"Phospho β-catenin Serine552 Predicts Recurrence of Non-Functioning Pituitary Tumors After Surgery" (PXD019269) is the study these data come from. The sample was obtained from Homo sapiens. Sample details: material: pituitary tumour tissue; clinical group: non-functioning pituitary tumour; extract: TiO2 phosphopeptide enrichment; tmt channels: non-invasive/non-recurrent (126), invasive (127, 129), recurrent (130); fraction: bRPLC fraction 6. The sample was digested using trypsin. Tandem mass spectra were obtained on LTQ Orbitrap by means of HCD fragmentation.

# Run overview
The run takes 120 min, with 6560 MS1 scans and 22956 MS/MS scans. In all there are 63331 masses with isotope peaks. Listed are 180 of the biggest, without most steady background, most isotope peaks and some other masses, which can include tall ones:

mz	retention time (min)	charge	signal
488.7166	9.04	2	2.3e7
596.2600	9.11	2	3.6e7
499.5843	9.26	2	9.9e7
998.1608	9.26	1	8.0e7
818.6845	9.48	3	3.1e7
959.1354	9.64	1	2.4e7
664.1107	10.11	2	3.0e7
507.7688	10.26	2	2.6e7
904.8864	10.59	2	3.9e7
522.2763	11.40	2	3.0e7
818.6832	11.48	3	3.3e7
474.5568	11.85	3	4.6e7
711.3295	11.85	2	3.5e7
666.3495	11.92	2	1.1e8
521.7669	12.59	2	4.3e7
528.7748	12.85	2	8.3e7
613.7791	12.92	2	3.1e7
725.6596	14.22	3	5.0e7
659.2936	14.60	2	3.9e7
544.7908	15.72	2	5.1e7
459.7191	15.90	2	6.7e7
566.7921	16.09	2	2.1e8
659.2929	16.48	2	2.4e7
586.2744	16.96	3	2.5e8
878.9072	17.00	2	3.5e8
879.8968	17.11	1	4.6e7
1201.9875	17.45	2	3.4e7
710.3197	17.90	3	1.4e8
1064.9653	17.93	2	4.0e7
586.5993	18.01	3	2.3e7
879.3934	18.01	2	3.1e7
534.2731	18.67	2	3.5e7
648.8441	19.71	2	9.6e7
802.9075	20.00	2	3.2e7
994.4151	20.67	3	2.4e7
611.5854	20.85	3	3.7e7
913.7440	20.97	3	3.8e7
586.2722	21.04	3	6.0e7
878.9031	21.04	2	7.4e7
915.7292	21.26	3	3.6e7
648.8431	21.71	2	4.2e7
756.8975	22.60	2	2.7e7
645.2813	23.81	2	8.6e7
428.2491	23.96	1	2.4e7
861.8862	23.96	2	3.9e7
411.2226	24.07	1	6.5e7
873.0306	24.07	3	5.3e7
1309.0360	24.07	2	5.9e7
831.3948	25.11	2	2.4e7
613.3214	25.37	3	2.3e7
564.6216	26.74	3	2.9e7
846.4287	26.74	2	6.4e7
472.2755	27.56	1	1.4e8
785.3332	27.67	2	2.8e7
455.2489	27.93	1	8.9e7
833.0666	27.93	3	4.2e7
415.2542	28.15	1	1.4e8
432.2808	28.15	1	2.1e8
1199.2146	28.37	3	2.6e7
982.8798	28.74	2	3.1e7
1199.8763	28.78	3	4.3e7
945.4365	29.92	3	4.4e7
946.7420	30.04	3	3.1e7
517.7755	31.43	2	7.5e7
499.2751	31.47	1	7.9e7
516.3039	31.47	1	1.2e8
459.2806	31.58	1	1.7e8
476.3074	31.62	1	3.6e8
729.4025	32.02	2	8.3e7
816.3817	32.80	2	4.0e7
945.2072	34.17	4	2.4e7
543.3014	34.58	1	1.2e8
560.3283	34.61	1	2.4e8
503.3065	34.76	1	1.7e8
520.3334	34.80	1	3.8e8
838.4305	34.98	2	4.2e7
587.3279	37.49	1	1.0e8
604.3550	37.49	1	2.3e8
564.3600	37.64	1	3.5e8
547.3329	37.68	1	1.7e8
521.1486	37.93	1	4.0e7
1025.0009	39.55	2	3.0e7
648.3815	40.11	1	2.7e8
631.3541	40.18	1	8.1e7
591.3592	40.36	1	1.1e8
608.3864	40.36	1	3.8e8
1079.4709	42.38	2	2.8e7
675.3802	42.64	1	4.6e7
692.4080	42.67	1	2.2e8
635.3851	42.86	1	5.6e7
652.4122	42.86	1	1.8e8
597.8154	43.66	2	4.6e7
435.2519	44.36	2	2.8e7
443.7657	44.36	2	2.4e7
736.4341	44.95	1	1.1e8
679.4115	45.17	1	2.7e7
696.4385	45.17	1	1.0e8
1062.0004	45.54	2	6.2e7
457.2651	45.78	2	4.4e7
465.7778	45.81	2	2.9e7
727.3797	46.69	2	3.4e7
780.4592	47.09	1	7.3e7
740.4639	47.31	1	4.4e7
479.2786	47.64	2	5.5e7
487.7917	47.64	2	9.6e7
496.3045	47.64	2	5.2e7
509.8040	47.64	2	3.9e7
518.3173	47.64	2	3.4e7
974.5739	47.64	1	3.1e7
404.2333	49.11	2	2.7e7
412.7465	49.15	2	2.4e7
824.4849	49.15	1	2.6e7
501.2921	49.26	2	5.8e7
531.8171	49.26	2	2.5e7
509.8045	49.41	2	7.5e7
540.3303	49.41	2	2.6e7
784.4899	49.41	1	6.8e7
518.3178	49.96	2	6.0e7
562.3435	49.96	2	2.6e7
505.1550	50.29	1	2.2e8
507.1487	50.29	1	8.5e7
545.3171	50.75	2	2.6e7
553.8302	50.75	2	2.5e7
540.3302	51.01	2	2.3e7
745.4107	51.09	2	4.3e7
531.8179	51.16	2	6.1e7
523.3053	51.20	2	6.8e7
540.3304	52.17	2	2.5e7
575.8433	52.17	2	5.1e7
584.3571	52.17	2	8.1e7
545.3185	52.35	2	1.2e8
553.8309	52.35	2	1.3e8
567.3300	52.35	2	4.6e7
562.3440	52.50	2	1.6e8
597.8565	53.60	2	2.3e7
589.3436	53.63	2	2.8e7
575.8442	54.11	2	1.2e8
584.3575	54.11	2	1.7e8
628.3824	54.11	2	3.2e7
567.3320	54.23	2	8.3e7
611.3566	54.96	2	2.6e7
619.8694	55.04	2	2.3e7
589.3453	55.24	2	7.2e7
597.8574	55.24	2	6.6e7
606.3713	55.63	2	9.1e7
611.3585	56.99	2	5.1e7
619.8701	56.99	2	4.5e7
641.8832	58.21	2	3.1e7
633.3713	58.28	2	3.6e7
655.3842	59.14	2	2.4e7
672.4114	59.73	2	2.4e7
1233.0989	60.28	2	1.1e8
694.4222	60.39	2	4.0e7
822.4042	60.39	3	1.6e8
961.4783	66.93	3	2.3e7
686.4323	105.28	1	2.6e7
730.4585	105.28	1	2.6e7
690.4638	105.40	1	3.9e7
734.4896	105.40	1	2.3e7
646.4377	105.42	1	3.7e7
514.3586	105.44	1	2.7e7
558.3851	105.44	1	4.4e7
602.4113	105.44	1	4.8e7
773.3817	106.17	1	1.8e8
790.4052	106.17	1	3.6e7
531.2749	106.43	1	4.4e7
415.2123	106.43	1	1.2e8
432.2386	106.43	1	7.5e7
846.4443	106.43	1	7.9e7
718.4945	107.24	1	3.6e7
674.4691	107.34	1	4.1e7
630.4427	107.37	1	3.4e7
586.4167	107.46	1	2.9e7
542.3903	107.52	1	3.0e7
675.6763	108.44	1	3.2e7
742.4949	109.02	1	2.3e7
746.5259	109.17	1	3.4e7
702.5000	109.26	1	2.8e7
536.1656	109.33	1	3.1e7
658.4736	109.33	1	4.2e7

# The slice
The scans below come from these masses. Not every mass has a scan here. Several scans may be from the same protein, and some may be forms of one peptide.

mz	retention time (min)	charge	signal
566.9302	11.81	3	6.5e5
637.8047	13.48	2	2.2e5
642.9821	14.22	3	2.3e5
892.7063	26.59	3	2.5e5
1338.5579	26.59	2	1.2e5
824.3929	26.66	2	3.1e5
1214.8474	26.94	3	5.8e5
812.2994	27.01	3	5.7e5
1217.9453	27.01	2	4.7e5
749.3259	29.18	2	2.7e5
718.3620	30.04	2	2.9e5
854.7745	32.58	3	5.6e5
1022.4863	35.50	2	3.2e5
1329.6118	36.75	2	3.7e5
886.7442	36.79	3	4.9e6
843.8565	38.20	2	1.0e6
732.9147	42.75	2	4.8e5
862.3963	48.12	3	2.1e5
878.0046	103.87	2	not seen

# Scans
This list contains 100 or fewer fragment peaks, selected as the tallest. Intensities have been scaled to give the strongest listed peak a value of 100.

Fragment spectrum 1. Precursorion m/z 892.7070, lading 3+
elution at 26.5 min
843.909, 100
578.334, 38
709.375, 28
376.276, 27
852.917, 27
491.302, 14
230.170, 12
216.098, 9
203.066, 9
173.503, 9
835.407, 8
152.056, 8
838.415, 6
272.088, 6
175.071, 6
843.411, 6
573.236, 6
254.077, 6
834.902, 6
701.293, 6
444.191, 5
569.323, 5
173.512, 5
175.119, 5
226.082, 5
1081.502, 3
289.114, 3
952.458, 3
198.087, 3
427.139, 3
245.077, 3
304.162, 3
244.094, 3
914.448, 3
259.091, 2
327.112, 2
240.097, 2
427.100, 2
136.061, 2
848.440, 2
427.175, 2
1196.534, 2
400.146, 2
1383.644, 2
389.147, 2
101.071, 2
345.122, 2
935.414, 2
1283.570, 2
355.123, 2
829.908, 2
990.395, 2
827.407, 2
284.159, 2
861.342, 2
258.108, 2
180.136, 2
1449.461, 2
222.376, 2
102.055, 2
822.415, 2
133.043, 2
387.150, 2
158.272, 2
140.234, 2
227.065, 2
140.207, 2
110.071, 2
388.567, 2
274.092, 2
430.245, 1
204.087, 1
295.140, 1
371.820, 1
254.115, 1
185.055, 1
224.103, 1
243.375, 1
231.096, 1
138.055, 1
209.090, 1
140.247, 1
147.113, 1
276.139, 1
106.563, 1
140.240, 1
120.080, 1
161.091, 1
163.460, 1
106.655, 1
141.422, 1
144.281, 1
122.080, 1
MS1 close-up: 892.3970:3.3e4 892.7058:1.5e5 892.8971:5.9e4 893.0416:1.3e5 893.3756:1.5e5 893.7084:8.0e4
Peak annotations: 376.276: y1 +K[TMT6plex], 491.302: y2 +D, 578.334: y3 +S, 709.375: y4 +M, 838.415: y5 +E, 952.458: y6 +N, 1081.502: y7 +E, 1196.534: y8 +D, 1283.570: y9 +S, 203.066: b2 +DS, 861.342: b8, 185.055: b2-H2O, 272.088: b3-H2O, 400.146: b4-H2O, 175.071: a2, 327.112: internal PSC[Carbamidomethyl]-H2O, 345.122: internal PSC[Carbamidomethyl], 389.147: internal C[Carbamidomethyl]VE, 444.191: internal PSC[Carbamidomethyl]V, 573.236: internal PSC[Carbamidomethyl]VE, 701.293: internal PSC[Carbamidomethyl]VEQ, 101.071: imm(Q), 102.055: imm(E), 133.043: imm(C(cam)), 230.170: cleaved tag
Best match: DSSQPSC[Carbamidomethyl]VEQSTSSDENEMSDK[TMT6plex]
Confidence: 99%
From: Tyrosine-protein phosphatase non-receptor type 13 (PTPN13, Q12923)

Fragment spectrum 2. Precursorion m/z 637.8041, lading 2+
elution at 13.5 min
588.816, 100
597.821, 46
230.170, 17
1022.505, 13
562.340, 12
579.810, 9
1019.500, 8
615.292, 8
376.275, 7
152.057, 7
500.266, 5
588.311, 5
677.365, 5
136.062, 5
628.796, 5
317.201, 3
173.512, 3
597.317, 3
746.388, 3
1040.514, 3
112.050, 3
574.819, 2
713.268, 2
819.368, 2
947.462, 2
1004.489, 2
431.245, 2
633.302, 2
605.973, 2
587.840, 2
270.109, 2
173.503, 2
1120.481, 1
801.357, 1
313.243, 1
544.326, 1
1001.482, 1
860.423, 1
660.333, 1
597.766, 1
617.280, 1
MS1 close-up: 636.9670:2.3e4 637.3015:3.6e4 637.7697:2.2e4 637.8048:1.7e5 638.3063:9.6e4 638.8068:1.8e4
Peak annotations: 376.275: y1 +K[TMT6plex], 562.340: y3 +GE, 677.365: y4 +D, 317.201: b1 +[TMT6plex]-S, 431.245: b2 +N, 713.268: b4 +S[Phospho]D, 544.326: y3-H2O, 660.333: y4-NH3, 746.388: y5-H3PO4, 860.423: y6-H3PO4, 500.266: b3-H3PO4, 615.292: b4-H3PO4, 801.357: b6-H3PO4, 588.816: parent-H3PO4 2+, 628.796: parent-H2O 2+, 230.170: cleaved tag
Best match: [TMT6plex]-SNS[Phospho]DGEK[TMT6plex]
Confidence: 99%
From: Guanine nucleotide-binding protein G(s) subunit alpha isoforms short (GNAS, P63092)

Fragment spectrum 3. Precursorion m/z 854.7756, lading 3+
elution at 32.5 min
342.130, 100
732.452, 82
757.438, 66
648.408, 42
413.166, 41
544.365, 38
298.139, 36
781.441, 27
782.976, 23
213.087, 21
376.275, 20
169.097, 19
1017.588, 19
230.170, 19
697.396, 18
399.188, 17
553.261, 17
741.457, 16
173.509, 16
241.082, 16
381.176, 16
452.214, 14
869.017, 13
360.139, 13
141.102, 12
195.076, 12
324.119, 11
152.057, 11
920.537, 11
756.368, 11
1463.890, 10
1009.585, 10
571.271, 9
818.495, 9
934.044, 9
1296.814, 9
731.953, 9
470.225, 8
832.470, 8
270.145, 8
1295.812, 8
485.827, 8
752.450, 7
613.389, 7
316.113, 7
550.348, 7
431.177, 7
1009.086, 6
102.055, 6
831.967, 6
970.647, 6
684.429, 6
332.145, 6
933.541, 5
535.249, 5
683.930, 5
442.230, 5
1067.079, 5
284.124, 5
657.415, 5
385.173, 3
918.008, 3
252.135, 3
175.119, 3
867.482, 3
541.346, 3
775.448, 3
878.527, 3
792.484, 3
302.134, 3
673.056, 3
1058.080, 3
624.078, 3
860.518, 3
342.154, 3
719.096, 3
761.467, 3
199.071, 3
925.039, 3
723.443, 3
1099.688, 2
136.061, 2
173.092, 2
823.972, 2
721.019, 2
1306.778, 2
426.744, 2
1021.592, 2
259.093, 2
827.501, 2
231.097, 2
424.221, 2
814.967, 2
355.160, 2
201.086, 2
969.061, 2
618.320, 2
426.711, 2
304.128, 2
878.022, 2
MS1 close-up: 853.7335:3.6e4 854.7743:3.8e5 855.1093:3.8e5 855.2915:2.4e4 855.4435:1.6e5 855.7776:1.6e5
Peak annotations: 376.275: y1 +K[TMT6plex], 544.365: y3 +PA, 697.396: y8 2+, 781.441: y10 2+ +PA, 831.967: y11 2+ +T, 867.482: y12 2+ +A, 918.008: y13 2+ +T, 259.093: b2 +[Acetyl]-SE, 360.139: b3 +T, 431.177: b4 +A, 613.389: y4-H3PO4, 970.647: y5-H3PO4, 485.827: y5-H3PO4 2+, 1099.688: y6-H3PO4, 550.348: y6-H3PO4 2+, 1295.812: y8-H3PO4, 648.408: y8-H3PO4 2+, 683.930: y9-H3PO4 2+, 1463.890: y10-H3PO4, 732.452: y10-H3PO4 2+, 782.976: y11-H3PO4 2+, 818.495: y12-H3PO4 2+, 869.017: y13-H3PO4 2+, 933.541: y14-H3PO4 2+, 969.061: y15-H3PO4 2+, 1017.588: y16-H3PO4 2+, 241.082: b2-H2O, 342.130: b3-H2O, 413.166: b4-H2O, 102.055: a1, 231.097: a2, 332.145: a3, 141.102: internal AP-CO, 169.097: internal AP, 173.092: internal TA, 201.086: internal AE, 252.135: internal TAP-H2O, 270.145: internal TAP, 284.124: internal ETA-H2O, 298.139: internal PAE, 302.134: internal ETA, 399.188: internal ETAP, 470.225: internal PAETA, 571.271: internal PAETAT, 230.170: cleaved tag, 684.429: y9-H3PO4 2+ isotope, 832.470: y11 2+ isotope, 934.044: y14-H3PO4 2+ isotope, 1296.814: y8-H3PO4 isotope
Best match: [Acetyl]-SETAPAETATPAPVEK[TMT6plex]S[Phospho]PAK[TMT6plex]
Confidence: 99%
From: Histone H1.5 (H1-5, P16401)

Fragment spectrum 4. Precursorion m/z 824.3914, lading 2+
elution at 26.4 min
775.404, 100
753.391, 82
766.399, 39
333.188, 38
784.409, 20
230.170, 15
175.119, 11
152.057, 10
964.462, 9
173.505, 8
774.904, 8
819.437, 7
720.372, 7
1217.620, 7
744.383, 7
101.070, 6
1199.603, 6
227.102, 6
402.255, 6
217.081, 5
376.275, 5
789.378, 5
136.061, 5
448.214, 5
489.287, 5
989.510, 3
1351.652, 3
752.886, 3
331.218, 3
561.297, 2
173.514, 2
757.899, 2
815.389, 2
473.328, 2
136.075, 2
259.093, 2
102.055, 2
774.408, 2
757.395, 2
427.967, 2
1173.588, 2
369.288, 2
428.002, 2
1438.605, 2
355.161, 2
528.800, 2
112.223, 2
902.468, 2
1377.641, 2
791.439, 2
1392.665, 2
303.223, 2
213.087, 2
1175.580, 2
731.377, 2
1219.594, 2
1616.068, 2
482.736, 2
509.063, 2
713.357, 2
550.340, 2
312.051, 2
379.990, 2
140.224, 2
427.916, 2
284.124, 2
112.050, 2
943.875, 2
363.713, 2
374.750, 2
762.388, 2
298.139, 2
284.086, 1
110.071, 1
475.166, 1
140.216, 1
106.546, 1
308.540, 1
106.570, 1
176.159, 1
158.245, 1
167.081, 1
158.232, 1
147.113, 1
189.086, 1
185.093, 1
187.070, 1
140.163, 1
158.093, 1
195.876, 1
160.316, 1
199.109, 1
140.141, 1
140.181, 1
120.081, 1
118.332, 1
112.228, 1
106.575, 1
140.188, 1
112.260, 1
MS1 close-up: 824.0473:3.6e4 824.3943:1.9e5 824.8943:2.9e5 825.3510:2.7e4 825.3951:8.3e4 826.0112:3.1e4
Peak annotations: 175.119: y1 +R, 333.188: y3 +GT, 448.214: y4 +D, 561.297: y5 +L, 331.218: b1 +[TMT6plex]-T, 402.255: b2 +A, 489.287: b3 +S, 720.372: b6 +GSS, 819.437: b7 +V, 158.093: y1-NH3, 1219.594: y13-H3PO4, 989.510: b9-H3PO4, 1217.620: b11-H3PO4, 303.223: a1, 775.404: parent-H3PO4 2+, 815.389: parent-H2O 2+, 230.170: cleaved tag
Best match: [TMT6plex]-TASGSSVT[Phospho]SLDGTR
Confidence: 50%
Close rivals: [TMT6plex]-TASGSSVTS[Phospho]LDGTR (45%)
From: Protein NDRG1 (NDRG1, Q92597)

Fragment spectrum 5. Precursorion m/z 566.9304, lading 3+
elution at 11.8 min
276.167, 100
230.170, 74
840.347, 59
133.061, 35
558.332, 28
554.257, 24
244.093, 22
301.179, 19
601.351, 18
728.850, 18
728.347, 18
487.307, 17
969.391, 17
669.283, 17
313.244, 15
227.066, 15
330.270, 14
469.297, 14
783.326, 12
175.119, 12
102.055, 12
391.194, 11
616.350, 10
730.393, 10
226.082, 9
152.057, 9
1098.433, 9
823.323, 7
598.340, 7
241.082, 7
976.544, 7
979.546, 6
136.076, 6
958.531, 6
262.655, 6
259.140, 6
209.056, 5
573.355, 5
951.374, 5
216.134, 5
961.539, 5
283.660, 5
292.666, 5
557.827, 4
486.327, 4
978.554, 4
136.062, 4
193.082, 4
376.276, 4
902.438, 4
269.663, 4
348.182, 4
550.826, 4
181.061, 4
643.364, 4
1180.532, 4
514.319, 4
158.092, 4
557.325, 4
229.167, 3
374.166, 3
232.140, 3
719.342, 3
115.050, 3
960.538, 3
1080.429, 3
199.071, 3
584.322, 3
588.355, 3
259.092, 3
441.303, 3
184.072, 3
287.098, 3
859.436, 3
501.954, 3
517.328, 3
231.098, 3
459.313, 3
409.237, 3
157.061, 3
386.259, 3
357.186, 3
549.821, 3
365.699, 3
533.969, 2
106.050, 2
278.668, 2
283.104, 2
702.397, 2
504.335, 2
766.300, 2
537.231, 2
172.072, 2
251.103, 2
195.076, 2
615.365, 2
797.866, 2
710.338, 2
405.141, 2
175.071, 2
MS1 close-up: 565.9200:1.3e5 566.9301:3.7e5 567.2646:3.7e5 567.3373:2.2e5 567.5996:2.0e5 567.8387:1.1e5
Peak annotations: 175.119: y1 +R, 276.167: y2 +T, 391.194: y3 +D, 554.257: y4 +Y, 669.283: y5 +D, 783.326: y6 +N, 840.347: y7 +G, 969.391: y8 +E, 1098.433: y9 +E, 728.347: y10 2+ +K[TMT6plex], 244.093: b2 +DQ, 601.351: b3 +K[TMT6plex], 301.179: b3 2+, 730.393: b4 +E, 365.699: b4 2+, 859.436: b5 +E, 158.092: y1-NH3, 259.140: y2-NH3, 374.166: y3-NH3, 537.231: y4-NH3, 766.300: y6-NH3, 823.323: y7-NH3, 951.374: y8-H2O, 1080.429: y9-H2O, 719.342: y10-H2O 2+, 226.082: b2-H2O, 227.066: b2-NH3, 584.322: b3-NH3, 292.666: b3-NH3 2+, 357.186: b4-NH3 2+, 573.355: a3, 702.397: a4, 172.072: internal GN, 231.098: internal EE-CO, 241.082: internal EE-H2O, 259.092: internal EE, 287.098: internal GND, 459.313: internal K[TMT6plex]E-CO, 469.297: internal K[TMT6plex]E-H2O, 486.327: internal QK[TMT6plex], 487.307: internal K[TMT6plex]E, 598.340: internal K[TMT6plex]EE-H2O, 615.365: internal QK[TMT6plex]E, 616.350: internal K[TMT6plex]EE, 102.055: imm(E), 136.076: imm(Y), 230.170: cleaved tag, 728.850: y10 2+ isotope
Best match: DQK[TMT6plex]EEGNDYDTR
Confidence: 99%
From: YTH domain-containing protein 1 (YTHDC1, Q96MU7)

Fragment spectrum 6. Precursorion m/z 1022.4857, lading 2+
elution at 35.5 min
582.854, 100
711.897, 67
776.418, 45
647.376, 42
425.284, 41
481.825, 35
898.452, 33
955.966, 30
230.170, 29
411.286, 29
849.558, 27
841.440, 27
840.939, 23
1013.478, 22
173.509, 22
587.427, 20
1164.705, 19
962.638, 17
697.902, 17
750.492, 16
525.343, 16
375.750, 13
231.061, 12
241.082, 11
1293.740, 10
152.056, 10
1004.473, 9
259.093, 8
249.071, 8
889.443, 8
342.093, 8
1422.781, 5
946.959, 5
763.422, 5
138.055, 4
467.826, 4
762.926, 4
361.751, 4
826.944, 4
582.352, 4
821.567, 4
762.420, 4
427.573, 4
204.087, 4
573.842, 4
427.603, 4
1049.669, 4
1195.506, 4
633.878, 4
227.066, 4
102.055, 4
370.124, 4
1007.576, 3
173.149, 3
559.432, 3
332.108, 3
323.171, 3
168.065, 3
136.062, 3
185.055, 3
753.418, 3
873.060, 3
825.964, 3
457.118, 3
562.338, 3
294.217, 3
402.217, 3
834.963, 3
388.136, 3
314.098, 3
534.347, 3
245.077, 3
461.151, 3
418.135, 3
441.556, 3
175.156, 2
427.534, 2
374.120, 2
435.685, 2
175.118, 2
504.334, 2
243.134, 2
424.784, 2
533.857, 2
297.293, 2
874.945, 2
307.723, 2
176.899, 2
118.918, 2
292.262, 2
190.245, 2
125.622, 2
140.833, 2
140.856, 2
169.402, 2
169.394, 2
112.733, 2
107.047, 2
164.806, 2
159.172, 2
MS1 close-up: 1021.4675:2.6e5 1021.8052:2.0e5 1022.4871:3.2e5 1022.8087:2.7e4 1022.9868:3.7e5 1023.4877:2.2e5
Peak annotations: 249.071: y2 +DD, 587.427: b1 +[TMT6plex]-K[TMT6plex], 750.492: b2 +Y, 849.558: b3 +V, 962.638: b4 +I, 1049.669: b5 +S, 1164.705: b6 +D, 582.854: b6 2+, 1293.740: b7 +E, 647.376: b7 2+, 1422.781: b8 +E, 711.897: b8 2+, 776.418: b9 2+ +E, 840.939: b10 2+ +E, 898.452: b11 2+ +D, 955.966: b12 2+ +D, 231.061: y2-H2O, 889.443: b11-H2O 2+, 946.959: b12-H2O 2+, 559.432: a1, 821.567: a3, 1013.478: parent-H2O 2+, 227.066: internal DE-H2O, 241.082: internal EE-H2O, 245.077: internal DE, 259.093: internal EE, 314.098: internal SDE-H2O, 332.108: internal SDE, 370.124: internal EEE-H2O, 374.120: internal DEE, 388.136: internal EEE, 461.151: internal SDEE, 102.055: imm(E), 230.170: cleaved tag, 841.440: b10 2+ isotope
Best match: [TMT6plex]-K[TMT6plex]YVISDEEEEDDD
Confidence: 99%
From: RNA polymerase-associated protein LEO1 (LEO1, Q8WVC0)

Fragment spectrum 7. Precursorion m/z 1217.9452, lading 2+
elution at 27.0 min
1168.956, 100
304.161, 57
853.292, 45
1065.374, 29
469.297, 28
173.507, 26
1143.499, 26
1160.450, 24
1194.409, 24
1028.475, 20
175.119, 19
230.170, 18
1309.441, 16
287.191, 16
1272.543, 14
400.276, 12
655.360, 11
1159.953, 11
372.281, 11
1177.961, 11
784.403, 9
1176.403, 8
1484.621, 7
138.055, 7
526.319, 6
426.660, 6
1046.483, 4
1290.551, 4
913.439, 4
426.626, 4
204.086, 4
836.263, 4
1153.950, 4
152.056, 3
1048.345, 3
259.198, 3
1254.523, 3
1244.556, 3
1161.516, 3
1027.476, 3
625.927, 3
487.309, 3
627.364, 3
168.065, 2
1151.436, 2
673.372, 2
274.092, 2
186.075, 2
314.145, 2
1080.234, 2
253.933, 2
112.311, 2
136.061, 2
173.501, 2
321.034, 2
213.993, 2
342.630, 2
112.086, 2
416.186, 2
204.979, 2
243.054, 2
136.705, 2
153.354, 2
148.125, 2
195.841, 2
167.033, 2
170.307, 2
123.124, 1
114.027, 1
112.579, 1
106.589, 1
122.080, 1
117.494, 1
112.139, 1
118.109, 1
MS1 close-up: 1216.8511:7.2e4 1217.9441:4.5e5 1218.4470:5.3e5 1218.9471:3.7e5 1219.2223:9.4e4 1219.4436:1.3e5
Peak annotations: 175.119: y1 +R, 304.161: y2 +E, 853.292: y6, 1065.374: y8 +PD, 1194.409: y9 +E, 1309.441: y10 +D, 287.191: b1 +[TMT6plex]-G, 400.276: b2 +L, 836.263: y6-NH3, 1048.345: y8-NH3, 1176.403: y9-H2O, 469.297: b3-H3PO4, 526.319: b4-H3PO4, 655.360: b5-H3PO4, 784.403: b6-H3PO4, 913.439: b7-H3PO4, 1028.475: b8-H3PO4, 1143.499: b9-H3PO4, 1272.543: b10-H3PO4, 1484.621: b12-H3PO4, 259.198: a1, 372.281: a2, 1168.956: parent-H3PO4 2+, 112.086: imm(R-NH3), 230.170: cleaved tag
Best match: [TMT6plex]-GLS[Phospho]GEEEDDEPDC[Carbamidomethyl]C[Carbamidomethyl]NDER
Confidence: 99%
From: Putative ATP-dependent RNA helicase DHX57 (DHX57, Q6P158)

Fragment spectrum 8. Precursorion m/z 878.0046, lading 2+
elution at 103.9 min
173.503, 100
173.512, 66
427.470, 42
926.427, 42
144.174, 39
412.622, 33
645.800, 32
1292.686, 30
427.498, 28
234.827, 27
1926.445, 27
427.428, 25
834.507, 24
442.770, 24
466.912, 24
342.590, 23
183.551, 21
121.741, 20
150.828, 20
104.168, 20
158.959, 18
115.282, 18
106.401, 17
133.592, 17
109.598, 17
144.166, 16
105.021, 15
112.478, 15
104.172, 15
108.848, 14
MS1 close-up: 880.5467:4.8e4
Peak annotations: nothing assigned
Best match: none found

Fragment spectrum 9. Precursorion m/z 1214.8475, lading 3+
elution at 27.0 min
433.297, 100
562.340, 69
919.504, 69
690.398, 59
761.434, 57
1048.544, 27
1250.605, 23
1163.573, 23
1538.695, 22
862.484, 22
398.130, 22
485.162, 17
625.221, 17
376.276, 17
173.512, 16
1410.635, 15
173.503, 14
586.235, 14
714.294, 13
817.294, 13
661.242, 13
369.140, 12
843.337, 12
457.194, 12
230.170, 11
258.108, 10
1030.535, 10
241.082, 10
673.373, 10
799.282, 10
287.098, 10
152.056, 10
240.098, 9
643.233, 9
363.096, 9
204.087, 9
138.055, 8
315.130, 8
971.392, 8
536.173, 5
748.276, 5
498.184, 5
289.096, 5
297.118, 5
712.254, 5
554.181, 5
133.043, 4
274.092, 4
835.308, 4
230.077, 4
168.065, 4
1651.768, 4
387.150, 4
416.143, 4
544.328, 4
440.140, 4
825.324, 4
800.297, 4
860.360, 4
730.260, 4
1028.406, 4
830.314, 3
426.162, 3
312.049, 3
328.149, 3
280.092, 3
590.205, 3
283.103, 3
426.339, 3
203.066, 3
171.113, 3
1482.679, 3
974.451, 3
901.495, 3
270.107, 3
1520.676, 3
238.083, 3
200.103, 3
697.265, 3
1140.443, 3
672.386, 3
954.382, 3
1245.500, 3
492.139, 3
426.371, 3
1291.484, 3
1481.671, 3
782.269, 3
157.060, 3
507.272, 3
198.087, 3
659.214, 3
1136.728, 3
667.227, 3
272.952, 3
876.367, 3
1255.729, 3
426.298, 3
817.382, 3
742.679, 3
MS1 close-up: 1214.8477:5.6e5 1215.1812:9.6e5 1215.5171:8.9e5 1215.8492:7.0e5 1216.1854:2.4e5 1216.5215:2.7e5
Peak annotations: 376.276: y1 +K[TMT6plex], 433.297: y2 +G, 562.340: y3 +E, 690.398: y4 +Q, 761.434: y5 +A, 862.484: y6 +T, 919.504: y7 +G, 1048.544: y8 +E, 1163.573: y9 +D, 1250.605: y10 +S, 1410.635: y11 +C[Carbamidomethyl], 1481.671: y12 +A, 1538.695: y13 +G, 1651.768: y14 +I, 416.143: b5, 590.205: b7 +SS, 661.242: b8 +A, 748.276: b9 +S, 835.308: b10 +S, 1291.484: b14, 544.328: y3-H2O, 672.386: y4-H2O, 673.373: y4-NH3, 901.495: y7-H2O, 1030.535: y8-H2O, 1520.676: y13-H2O, 817.382: y14-H2O 2+, 974.451: y17-H2O 2+, 283.103: b4-H2O, 398.130: b5-H2O, 485.162: b6-H2O, 643.233: b8-H2O, 730.260: b9-H2O, 817.294: b10-H2O, 171.113: internal IG, 200.103: internal AQ, 203.066: internal DS, 230.077: internal GGD, 240.098: internal EQ-H2O, 258.108: internal EQ, 287.098: internal GGGD, 289.096: internal GAC[Carbamidomethyl], 297.118: internal EQG-H2O, 315.130: internal EQG, 328.149: internal PTE, 363.096: internal C[Carbamidomethyl]SD, 369.140: internal EEQ-H2O, 387.150: internal EEQ, 457.194: internal PTEE, 492.139: internal C[Carbamidomethyl]SDE, 586.235: internal PTEEE, 714.294: internal PTEEEQ, 133.043: imm(C(cam)), 230.170: cleaved tag, 1482.679: y12 isotope
Best match: EGGGDSSASSPTEEEQEQGEIGAC[Carbamidomethyl]SDEGTAQEGK[TMT6plex]
Confidence: 99%
From: MARCKS-related protein (MARCKSL1, P49006)

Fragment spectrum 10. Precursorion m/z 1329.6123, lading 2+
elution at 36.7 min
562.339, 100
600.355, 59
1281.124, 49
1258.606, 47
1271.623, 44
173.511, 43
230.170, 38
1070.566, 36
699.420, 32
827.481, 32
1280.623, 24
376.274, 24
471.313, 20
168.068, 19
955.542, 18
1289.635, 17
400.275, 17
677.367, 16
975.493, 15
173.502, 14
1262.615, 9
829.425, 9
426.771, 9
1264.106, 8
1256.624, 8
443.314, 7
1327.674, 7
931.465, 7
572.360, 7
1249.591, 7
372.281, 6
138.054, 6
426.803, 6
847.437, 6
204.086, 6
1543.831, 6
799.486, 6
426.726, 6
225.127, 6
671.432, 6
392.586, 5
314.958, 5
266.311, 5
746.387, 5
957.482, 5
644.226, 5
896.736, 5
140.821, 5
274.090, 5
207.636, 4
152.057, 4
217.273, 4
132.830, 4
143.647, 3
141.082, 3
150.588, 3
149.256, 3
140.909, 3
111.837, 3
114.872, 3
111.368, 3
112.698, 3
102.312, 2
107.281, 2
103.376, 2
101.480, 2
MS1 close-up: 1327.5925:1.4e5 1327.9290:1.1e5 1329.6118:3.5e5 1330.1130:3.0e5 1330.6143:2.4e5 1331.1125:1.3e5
Peak annotations: 376.274: y1 +K[TMT6plex], 562.339: y3 +GE, 677.367: y4 +D, 400.275: b2 +[TMT6plex]-GL, 471.313: b3 +A, 600.355: b4 +E, 699.420: b5 +V, 827.481: b6 +Q, 955.542: b7 +Q, 1070.566: b8 +D, 1256.624: b10 +GE, 1327.674: b11 +A, 746.387: y5-H3PO4, 847.437: y6-H3PO4, 975.493: y8-H3PO4, 372.281: a2, 443.314: a3, 572.360: a4, 671.432: a5, 799.486: a6, 1280.623: parent-H3PO4 2+, 230.170: cleaved tag, 1281.124: parent-H3PO4 2+ isotope
Best match: [TMT6plex]-GLAEVQQDGEAEEGATS[Phospho]DGEK[TMT6plex]
Confidence: 90%
Close rivals: [TMT6plex]-GLAEVQQDGEAEEGAT[Phospho]SDGEK[TMT6plex] (5%)
From: A-kinase anchor protein 12 (AKAP12, Q02952)

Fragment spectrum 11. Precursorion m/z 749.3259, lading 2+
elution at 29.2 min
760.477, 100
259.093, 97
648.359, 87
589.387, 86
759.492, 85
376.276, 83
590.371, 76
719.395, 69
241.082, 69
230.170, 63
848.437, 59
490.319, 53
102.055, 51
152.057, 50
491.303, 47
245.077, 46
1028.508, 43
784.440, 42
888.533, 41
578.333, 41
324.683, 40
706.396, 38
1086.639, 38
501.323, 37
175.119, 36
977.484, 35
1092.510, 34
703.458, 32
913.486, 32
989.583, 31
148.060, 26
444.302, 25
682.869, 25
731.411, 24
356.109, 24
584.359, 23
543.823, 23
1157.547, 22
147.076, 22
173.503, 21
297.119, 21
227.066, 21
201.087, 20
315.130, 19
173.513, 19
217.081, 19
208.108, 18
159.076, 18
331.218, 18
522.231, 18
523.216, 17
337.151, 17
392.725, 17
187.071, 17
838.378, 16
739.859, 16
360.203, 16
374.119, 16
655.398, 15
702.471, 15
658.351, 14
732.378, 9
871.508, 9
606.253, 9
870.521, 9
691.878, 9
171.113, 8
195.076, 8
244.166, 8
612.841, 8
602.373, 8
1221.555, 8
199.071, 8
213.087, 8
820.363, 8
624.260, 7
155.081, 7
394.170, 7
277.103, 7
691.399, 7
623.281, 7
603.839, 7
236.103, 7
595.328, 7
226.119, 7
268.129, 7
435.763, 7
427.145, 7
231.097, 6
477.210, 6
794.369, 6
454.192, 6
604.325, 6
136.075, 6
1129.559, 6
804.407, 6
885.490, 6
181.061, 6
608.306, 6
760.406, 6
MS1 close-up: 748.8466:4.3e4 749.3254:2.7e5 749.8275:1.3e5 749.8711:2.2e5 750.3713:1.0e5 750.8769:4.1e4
Peak annotations: 148.060: y1 +E, 277.103: y2 +E, 331.218: b1 +[TMT6plex]-T, 444.302: b2 +L, 501.323: b3 +G, 648.359: b4 +M[Oxidation], 719.395: b5 +A, 848.437: b6 +E, 977.484: b7 +E, 1092.510: b8 +D, 1221.555: b9 +E, 259.093: y2-H2O, 584.359: b4-CH4SO, 655.398: b5-CH4SO, 784.440: b6-CH4SO, 913.486: b7-CH4SO, 1028.508: b8-CH4SO, 1157.547: b9-CH4SO, 691.399: a5, 102.055: imm(E), 230.170: cleaved tag
Best match: [TMT6plex]-TLGM[Oxidation]AEEDEEE
Confidence: 99%
From: Metaxin-1 (MTX1, Q13505)

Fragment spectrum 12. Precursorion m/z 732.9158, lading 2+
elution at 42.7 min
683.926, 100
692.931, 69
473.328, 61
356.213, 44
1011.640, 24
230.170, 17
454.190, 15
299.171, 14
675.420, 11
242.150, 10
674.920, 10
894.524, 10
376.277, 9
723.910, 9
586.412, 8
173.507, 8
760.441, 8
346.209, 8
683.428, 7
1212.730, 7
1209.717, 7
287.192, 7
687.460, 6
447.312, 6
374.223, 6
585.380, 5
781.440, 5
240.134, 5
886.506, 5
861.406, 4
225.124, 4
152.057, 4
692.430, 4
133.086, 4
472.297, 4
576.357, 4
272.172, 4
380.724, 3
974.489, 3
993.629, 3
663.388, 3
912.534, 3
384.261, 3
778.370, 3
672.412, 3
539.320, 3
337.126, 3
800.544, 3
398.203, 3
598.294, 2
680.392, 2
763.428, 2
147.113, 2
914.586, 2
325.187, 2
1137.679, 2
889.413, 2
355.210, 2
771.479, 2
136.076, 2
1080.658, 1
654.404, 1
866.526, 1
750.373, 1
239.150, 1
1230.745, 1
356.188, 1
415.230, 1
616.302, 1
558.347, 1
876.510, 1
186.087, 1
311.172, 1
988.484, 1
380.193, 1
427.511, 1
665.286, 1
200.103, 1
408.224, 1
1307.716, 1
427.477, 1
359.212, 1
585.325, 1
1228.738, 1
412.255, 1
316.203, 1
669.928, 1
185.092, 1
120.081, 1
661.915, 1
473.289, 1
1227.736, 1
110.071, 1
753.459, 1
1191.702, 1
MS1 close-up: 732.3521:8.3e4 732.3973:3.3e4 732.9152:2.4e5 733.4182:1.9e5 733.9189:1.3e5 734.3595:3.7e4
Peak annotations: 376.277: y1 +K[TMT6plex], 473.328: y2 +P, 586.412: y3 +L, 687.460: y4 +T, 800.544: y5 +L, 914.586: y6 +N, 1011.640: y7 +P, 287.192: b1 +[TMT6plex]-G, 454.190: b2 +S[Phospho], 665.286: b4 +PN, 778.370: b5 +L, 993.629: y7-H2O, 1080.658: y8-H3PO4, 356.213: b2-H3PO4, 680.392: b5-H3PO4, 781.440: b6-H3PO4, 861.406: b6-H2O, 894.524: b7-H3PO4, 974.489: b7-H2O, 750.373: a5, 683.926: parent-H3PO4 2+, 723.910: parent-H2O 2+, 325.187: internal PNL, 539.320: internal PNLTL, 230.170: cleaved tag
Best match: [TMT6plex]-GS[Phospho]PNLTLPK[TMT6plex]
Confidence: 99%
From: Tyrosine-protein phosphatase non-receptor type 13 (PTPN13, Q12923)

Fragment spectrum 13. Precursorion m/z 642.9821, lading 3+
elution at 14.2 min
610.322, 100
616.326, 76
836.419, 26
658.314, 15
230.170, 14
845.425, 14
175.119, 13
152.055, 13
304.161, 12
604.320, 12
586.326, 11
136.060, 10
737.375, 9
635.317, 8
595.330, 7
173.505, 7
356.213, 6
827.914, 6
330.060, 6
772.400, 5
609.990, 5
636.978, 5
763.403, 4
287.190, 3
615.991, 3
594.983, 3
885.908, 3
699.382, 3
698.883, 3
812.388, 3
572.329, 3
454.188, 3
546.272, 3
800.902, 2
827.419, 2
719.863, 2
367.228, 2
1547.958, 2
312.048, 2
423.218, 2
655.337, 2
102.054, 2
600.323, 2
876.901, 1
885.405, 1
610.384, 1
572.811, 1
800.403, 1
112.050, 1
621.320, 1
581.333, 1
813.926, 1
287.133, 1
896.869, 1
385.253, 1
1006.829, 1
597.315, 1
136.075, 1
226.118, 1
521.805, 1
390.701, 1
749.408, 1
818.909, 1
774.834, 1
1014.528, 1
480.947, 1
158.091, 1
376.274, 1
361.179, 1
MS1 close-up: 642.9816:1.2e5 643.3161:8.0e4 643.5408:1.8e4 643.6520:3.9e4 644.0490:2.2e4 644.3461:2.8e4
Peak annotations: 175.119: y1 +R, 304.161: y2 +E, 658.314: y5 +PQE, 572.811: y7 2+ +K[TMT6plex]E, 737.375: y12 2+, 287.190: b1 +[TMT6plex]-G, 454.188: b2 +S[Phospho], 635.317: b9 2+, 812.388: b12 2+ +PQE, 876.901: b13 2+ +E, 158.091: y1-NH3, 287.133: y2-NH3, 356.213: b2-H3PO4, 521.805: b8-H3PO4 2+, 586.326: b9-H3PO4 2+, 698.883: b11-H3PO4 2+, 763.403: b12-H3PO4 2+, 827.914: b13-H3PO4 2+, 610.322: parent-H3PO4 3+, 636.978: parent-H2O 3+, 226.118: internal PQ, 102.054: imm(E), 230.170: cleaved tag, 699.382: b11-H3PO4 2+ isotope
Best match: [TMT6plex]-GS[Phospho]GGGSAK[TMT6plex]EPQEER
Confidence: 98%
From: Serine/threonine-protein kinase WNK1 (WNK1, Q9H4A3)

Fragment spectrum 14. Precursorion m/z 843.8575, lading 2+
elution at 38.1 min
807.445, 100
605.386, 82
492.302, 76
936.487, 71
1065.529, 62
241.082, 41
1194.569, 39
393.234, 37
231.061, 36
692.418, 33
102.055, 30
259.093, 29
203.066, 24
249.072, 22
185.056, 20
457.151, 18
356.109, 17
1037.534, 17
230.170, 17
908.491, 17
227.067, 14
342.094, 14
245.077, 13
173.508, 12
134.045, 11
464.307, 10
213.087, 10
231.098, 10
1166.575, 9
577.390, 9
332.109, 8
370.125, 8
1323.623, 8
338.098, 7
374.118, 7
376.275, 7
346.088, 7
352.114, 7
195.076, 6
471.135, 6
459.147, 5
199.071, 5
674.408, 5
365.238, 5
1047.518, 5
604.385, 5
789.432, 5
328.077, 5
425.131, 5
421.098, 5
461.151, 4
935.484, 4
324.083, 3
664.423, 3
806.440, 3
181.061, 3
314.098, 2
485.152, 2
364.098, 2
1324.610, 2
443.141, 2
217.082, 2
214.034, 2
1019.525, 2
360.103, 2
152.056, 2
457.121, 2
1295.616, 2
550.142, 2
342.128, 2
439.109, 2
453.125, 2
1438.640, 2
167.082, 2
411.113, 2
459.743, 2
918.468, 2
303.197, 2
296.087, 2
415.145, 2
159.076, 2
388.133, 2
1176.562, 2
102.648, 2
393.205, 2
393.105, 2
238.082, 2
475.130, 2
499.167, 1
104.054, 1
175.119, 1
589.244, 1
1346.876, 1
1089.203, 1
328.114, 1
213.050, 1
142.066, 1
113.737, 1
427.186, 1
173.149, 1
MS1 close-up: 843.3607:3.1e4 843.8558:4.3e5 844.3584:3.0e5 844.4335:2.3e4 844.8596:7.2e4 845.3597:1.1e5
Relative to scan 6, the neutral mass is about 357.26 Da lighter. Shared peaks include that scan's y2. Shifted by that mass: scan 6's b2 to 393.234 (b1 here), b3 to 492.302 (b2 here), b4 to 605.386 (b3 here), b5 to 692.418 (b4 here), b6 to 807.445 (b5 here).
Peak annotations: 134.045: y1 +D, 249.072: y2 +D, 364.098: y3 +D, 393.234: b1 +[TMT6plex]-Y, 492.302: b2 +V, 605.386: b3 +I, 692.418: b4 +S, 807.445: b5 +D, 936.487: b6 +E, 1065.529: b7 +E, 1194.569: b8 +E, 1323.623: b9 +E, 1438.640: b10 +D, 231.061: y2-H2O, 346.088: y3-H2O, 475.130: y4-H2O, 674.408: b4-H2O, 789.432: b5-H2O, 1047.518: b7-H2O, 1176.562: b8-H2O, 365.238: a1, 464.307: a2, 577.390: a3, 664.423: a4, 908.491: a6, 1037.534: a7, 1166.575: a8, 1295.616: a9, 185.056: internal SD-H2O, 203.066: internal SD, 217.082: internal DE-CO, 227.067: internal DE-H2O, 231.098: internal EE-CO, 241.082: internal EE-H2O, 245.077: internal DE, 259.093: internal EE, 314.098: internal SDE-H2O, 332.109: internal SDE, 342.094: internal EDD-H2O, 356.109: internal DEE-H2O, 360.103: internal EDD, 370.125: internal EEE-H2O, 374.118: internal DEE, 388.133: internal EEE, 461.151: internal SDEE, 102.055: imm(E), 230.170: cleaved tag
Best match: [TMT6plex]-YVISDEEEEDDD
Confidence: 99%
From: RNA polymerase-associated protein LEO1 (LEO1, Q8WVC0)

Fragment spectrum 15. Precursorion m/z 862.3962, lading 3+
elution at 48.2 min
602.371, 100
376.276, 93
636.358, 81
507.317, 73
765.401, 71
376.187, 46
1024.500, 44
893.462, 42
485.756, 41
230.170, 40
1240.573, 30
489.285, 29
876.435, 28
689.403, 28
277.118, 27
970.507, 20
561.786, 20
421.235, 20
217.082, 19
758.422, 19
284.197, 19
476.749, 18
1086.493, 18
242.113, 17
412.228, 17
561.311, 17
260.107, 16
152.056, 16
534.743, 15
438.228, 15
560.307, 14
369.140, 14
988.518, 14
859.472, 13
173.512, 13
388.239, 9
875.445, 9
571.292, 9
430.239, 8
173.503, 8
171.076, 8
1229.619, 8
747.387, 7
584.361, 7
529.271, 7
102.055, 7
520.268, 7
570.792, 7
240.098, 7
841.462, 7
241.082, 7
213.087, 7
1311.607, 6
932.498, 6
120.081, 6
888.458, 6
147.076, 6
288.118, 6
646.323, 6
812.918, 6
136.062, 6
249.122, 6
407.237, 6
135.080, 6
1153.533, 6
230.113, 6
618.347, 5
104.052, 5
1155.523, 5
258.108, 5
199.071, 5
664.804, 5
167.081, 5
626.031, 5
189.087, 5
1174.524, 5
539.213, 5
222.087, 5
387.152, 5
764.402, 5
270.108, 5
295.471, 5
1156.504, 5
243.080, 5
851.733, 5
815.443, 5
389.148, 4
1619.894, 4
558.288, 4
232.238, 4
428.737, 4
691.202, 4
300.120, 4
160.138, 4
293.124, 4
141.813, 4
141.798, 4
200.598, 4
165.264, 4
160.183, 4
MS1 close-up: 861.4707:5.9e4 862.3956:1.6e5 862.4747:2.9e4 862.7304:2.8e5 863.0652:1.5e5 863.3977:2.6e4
Peak annotations: 376.276: y1 +K[TMT6plex], 507.317: y2 +M, 636.358: y3 +E, 765.401: y4 +E, 893.462: y5 +Q, 1024.500: y6 +M, 1153.533: y7 +E, 1240.573: y8 +S, 1311.607: y9 +A, 388.239: b2 +[TMT6plex]-SA, 489.285: b3 +T, 602.371: b4 +L, 689.403: b5 +S, 1086.493: b8 +S[Phospho]TE, 618.347: y3-H2O, 747.387: y4-H2O, 875.445: y5-H2O, 876.435: y5-NH3, 438.228: y5-H2O 2+, 584.361: b4-H2O, 758.422: b6-H3PO4, 859.472: b7-H3PO4, 988.518: b8-H3PO4, 1155.523: b9-H2O, 171.076: internal ST-H2O, 189.087: internal ST, 199.071: internal ES-H2O, 217.082: internal ES, 230.113: internal QE-CO, 240.098: internal QE-H2O, 258.108: internal QE, 260.107: internal MQ, 270.108: internal ASE-H2O, 288.118: internal ASE, 369.140: internal QEE-H2O, 387.152: internal QEE, 389.148: internal EMQ, 102.055: imm(E), 104.052: imm(M), 230.170: cleaved tag
Best match: [TMT6plex]-SATLSS[Phospho]TESTASEMQEEMK[TMT6plex]
Confidence: 90%
Close rivals: [TMT6plex]-SATLSST[Phospho]ESTASEMQEEMK[TMT6plex] (5%)
From: A-kinase anchor protein 12 (AKAP12, Q02952)

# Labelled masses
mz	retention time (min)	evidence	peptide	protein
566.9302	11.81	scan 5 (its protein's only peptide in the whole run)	DQK[TMT6plex]EEGNDYDTR	YTHDC1 (rests on one peptide)
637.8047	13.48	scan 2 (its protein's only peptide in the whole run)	[TMT6plex]-SNS[Phospho]DGEK[TMT6plex]	GNAS (rests on one peptide)
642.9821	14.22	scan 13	[TMT6plex]-GS[Phospho]GGGSAK[TMT6plex]EPQEER	WNK1
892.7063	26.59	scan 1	DSSQPSC[Carbamidomethyl]VEQSTSSDENEMSDK[TMT6plex]	PTPN13
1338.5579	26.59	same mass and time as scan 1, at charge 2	DSSQPSC[Carbamidomethyl]VEQSTSSDENEMSDK[TMT6plex]	PTPN13
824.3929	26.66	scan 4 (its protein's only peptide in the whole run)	[TMT6plex]-TASGSSVT[Phospho]SLDGTR (site uncertain)	NDRG1 (rests on one peptide)
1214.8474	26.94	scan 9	EGGGDSSASSPTEEEQEQGEIGAC[Carbamidomethyl]SDEGTAQEGK[TMT6plex]	MARCKSL1
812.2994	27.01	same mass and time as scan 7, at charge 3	[TMT6plex]-GLS[Phospho]GEEEDDEPDC[Carbamidomethyl]C[Carbamidomethyl]NDER	DHX57
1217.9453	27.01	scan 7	[TMT6plex]-GLS[Phospho]GEEEDDEPDC[Carbamidomethyl]C[Carbamidomethyl]NDER	DHX57
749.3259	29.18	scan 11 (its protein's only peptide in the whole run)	[TMT6plex]-TLGM[Oxidation]AEEDEEE	MTX1 (rests on one peptide)
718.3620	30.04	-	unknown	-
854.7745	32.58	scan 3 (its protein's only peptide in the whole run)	[Acetyl]-SETAPAETATPAPVEK[TMT6plex]S[Phospho]PAK[TMT6plex]	H1-5 (rests on one peptide)
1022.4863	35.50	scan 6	[TMT6plex]-K[TMT6plex]YVISDEEEEDDD	LEO1
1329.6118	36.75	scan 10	[TMT6plex]-GLAEVQQDGEAEEGATS[Phospho]DGEK[TMT6plex] (site uncertain)	AKAP12
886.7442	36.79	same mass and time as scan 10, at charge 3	[TMT6plex]-GLAEVQQDGEAEEGATS[Phospho]DGEK[TMT6plex] (site uncertain)	AKAP12
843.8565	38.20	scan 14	[TMT6plex]-YVISDEEEEDDD	LEO1
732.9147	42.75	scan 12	[TMT6plex]-GS[Phospho]PNLTLPK[TMT6plex]	PTPN13
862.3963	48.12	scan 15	[TMT6plex]-SATLSS[Phospho]TESTASEMQEEMK[TMT6plex] (site uncertain)	AKAP12
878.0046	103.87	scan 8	unknown	-

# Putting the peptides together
- Scans 1 and 12: 2 peptides of Tyrosine-protein phosphatase non-receptor type 13 (PTPN13, Q12923). These scans cover residues 1617-1638 and 2031-2039 of its 2485 residues.
- Scans 6 and 14: 2 peptides of RNA polymerase-associated protein LEO1 (LEO1, Q8WVC0). These scans cover residues 654-666 of its 666 residues.
- Scans 10 and 15: 2 peptides of A-kinase anchor protein 12 (AKAP12, Q02952). These scans cover residues 582-602 and 640-658 of its 1782 residues.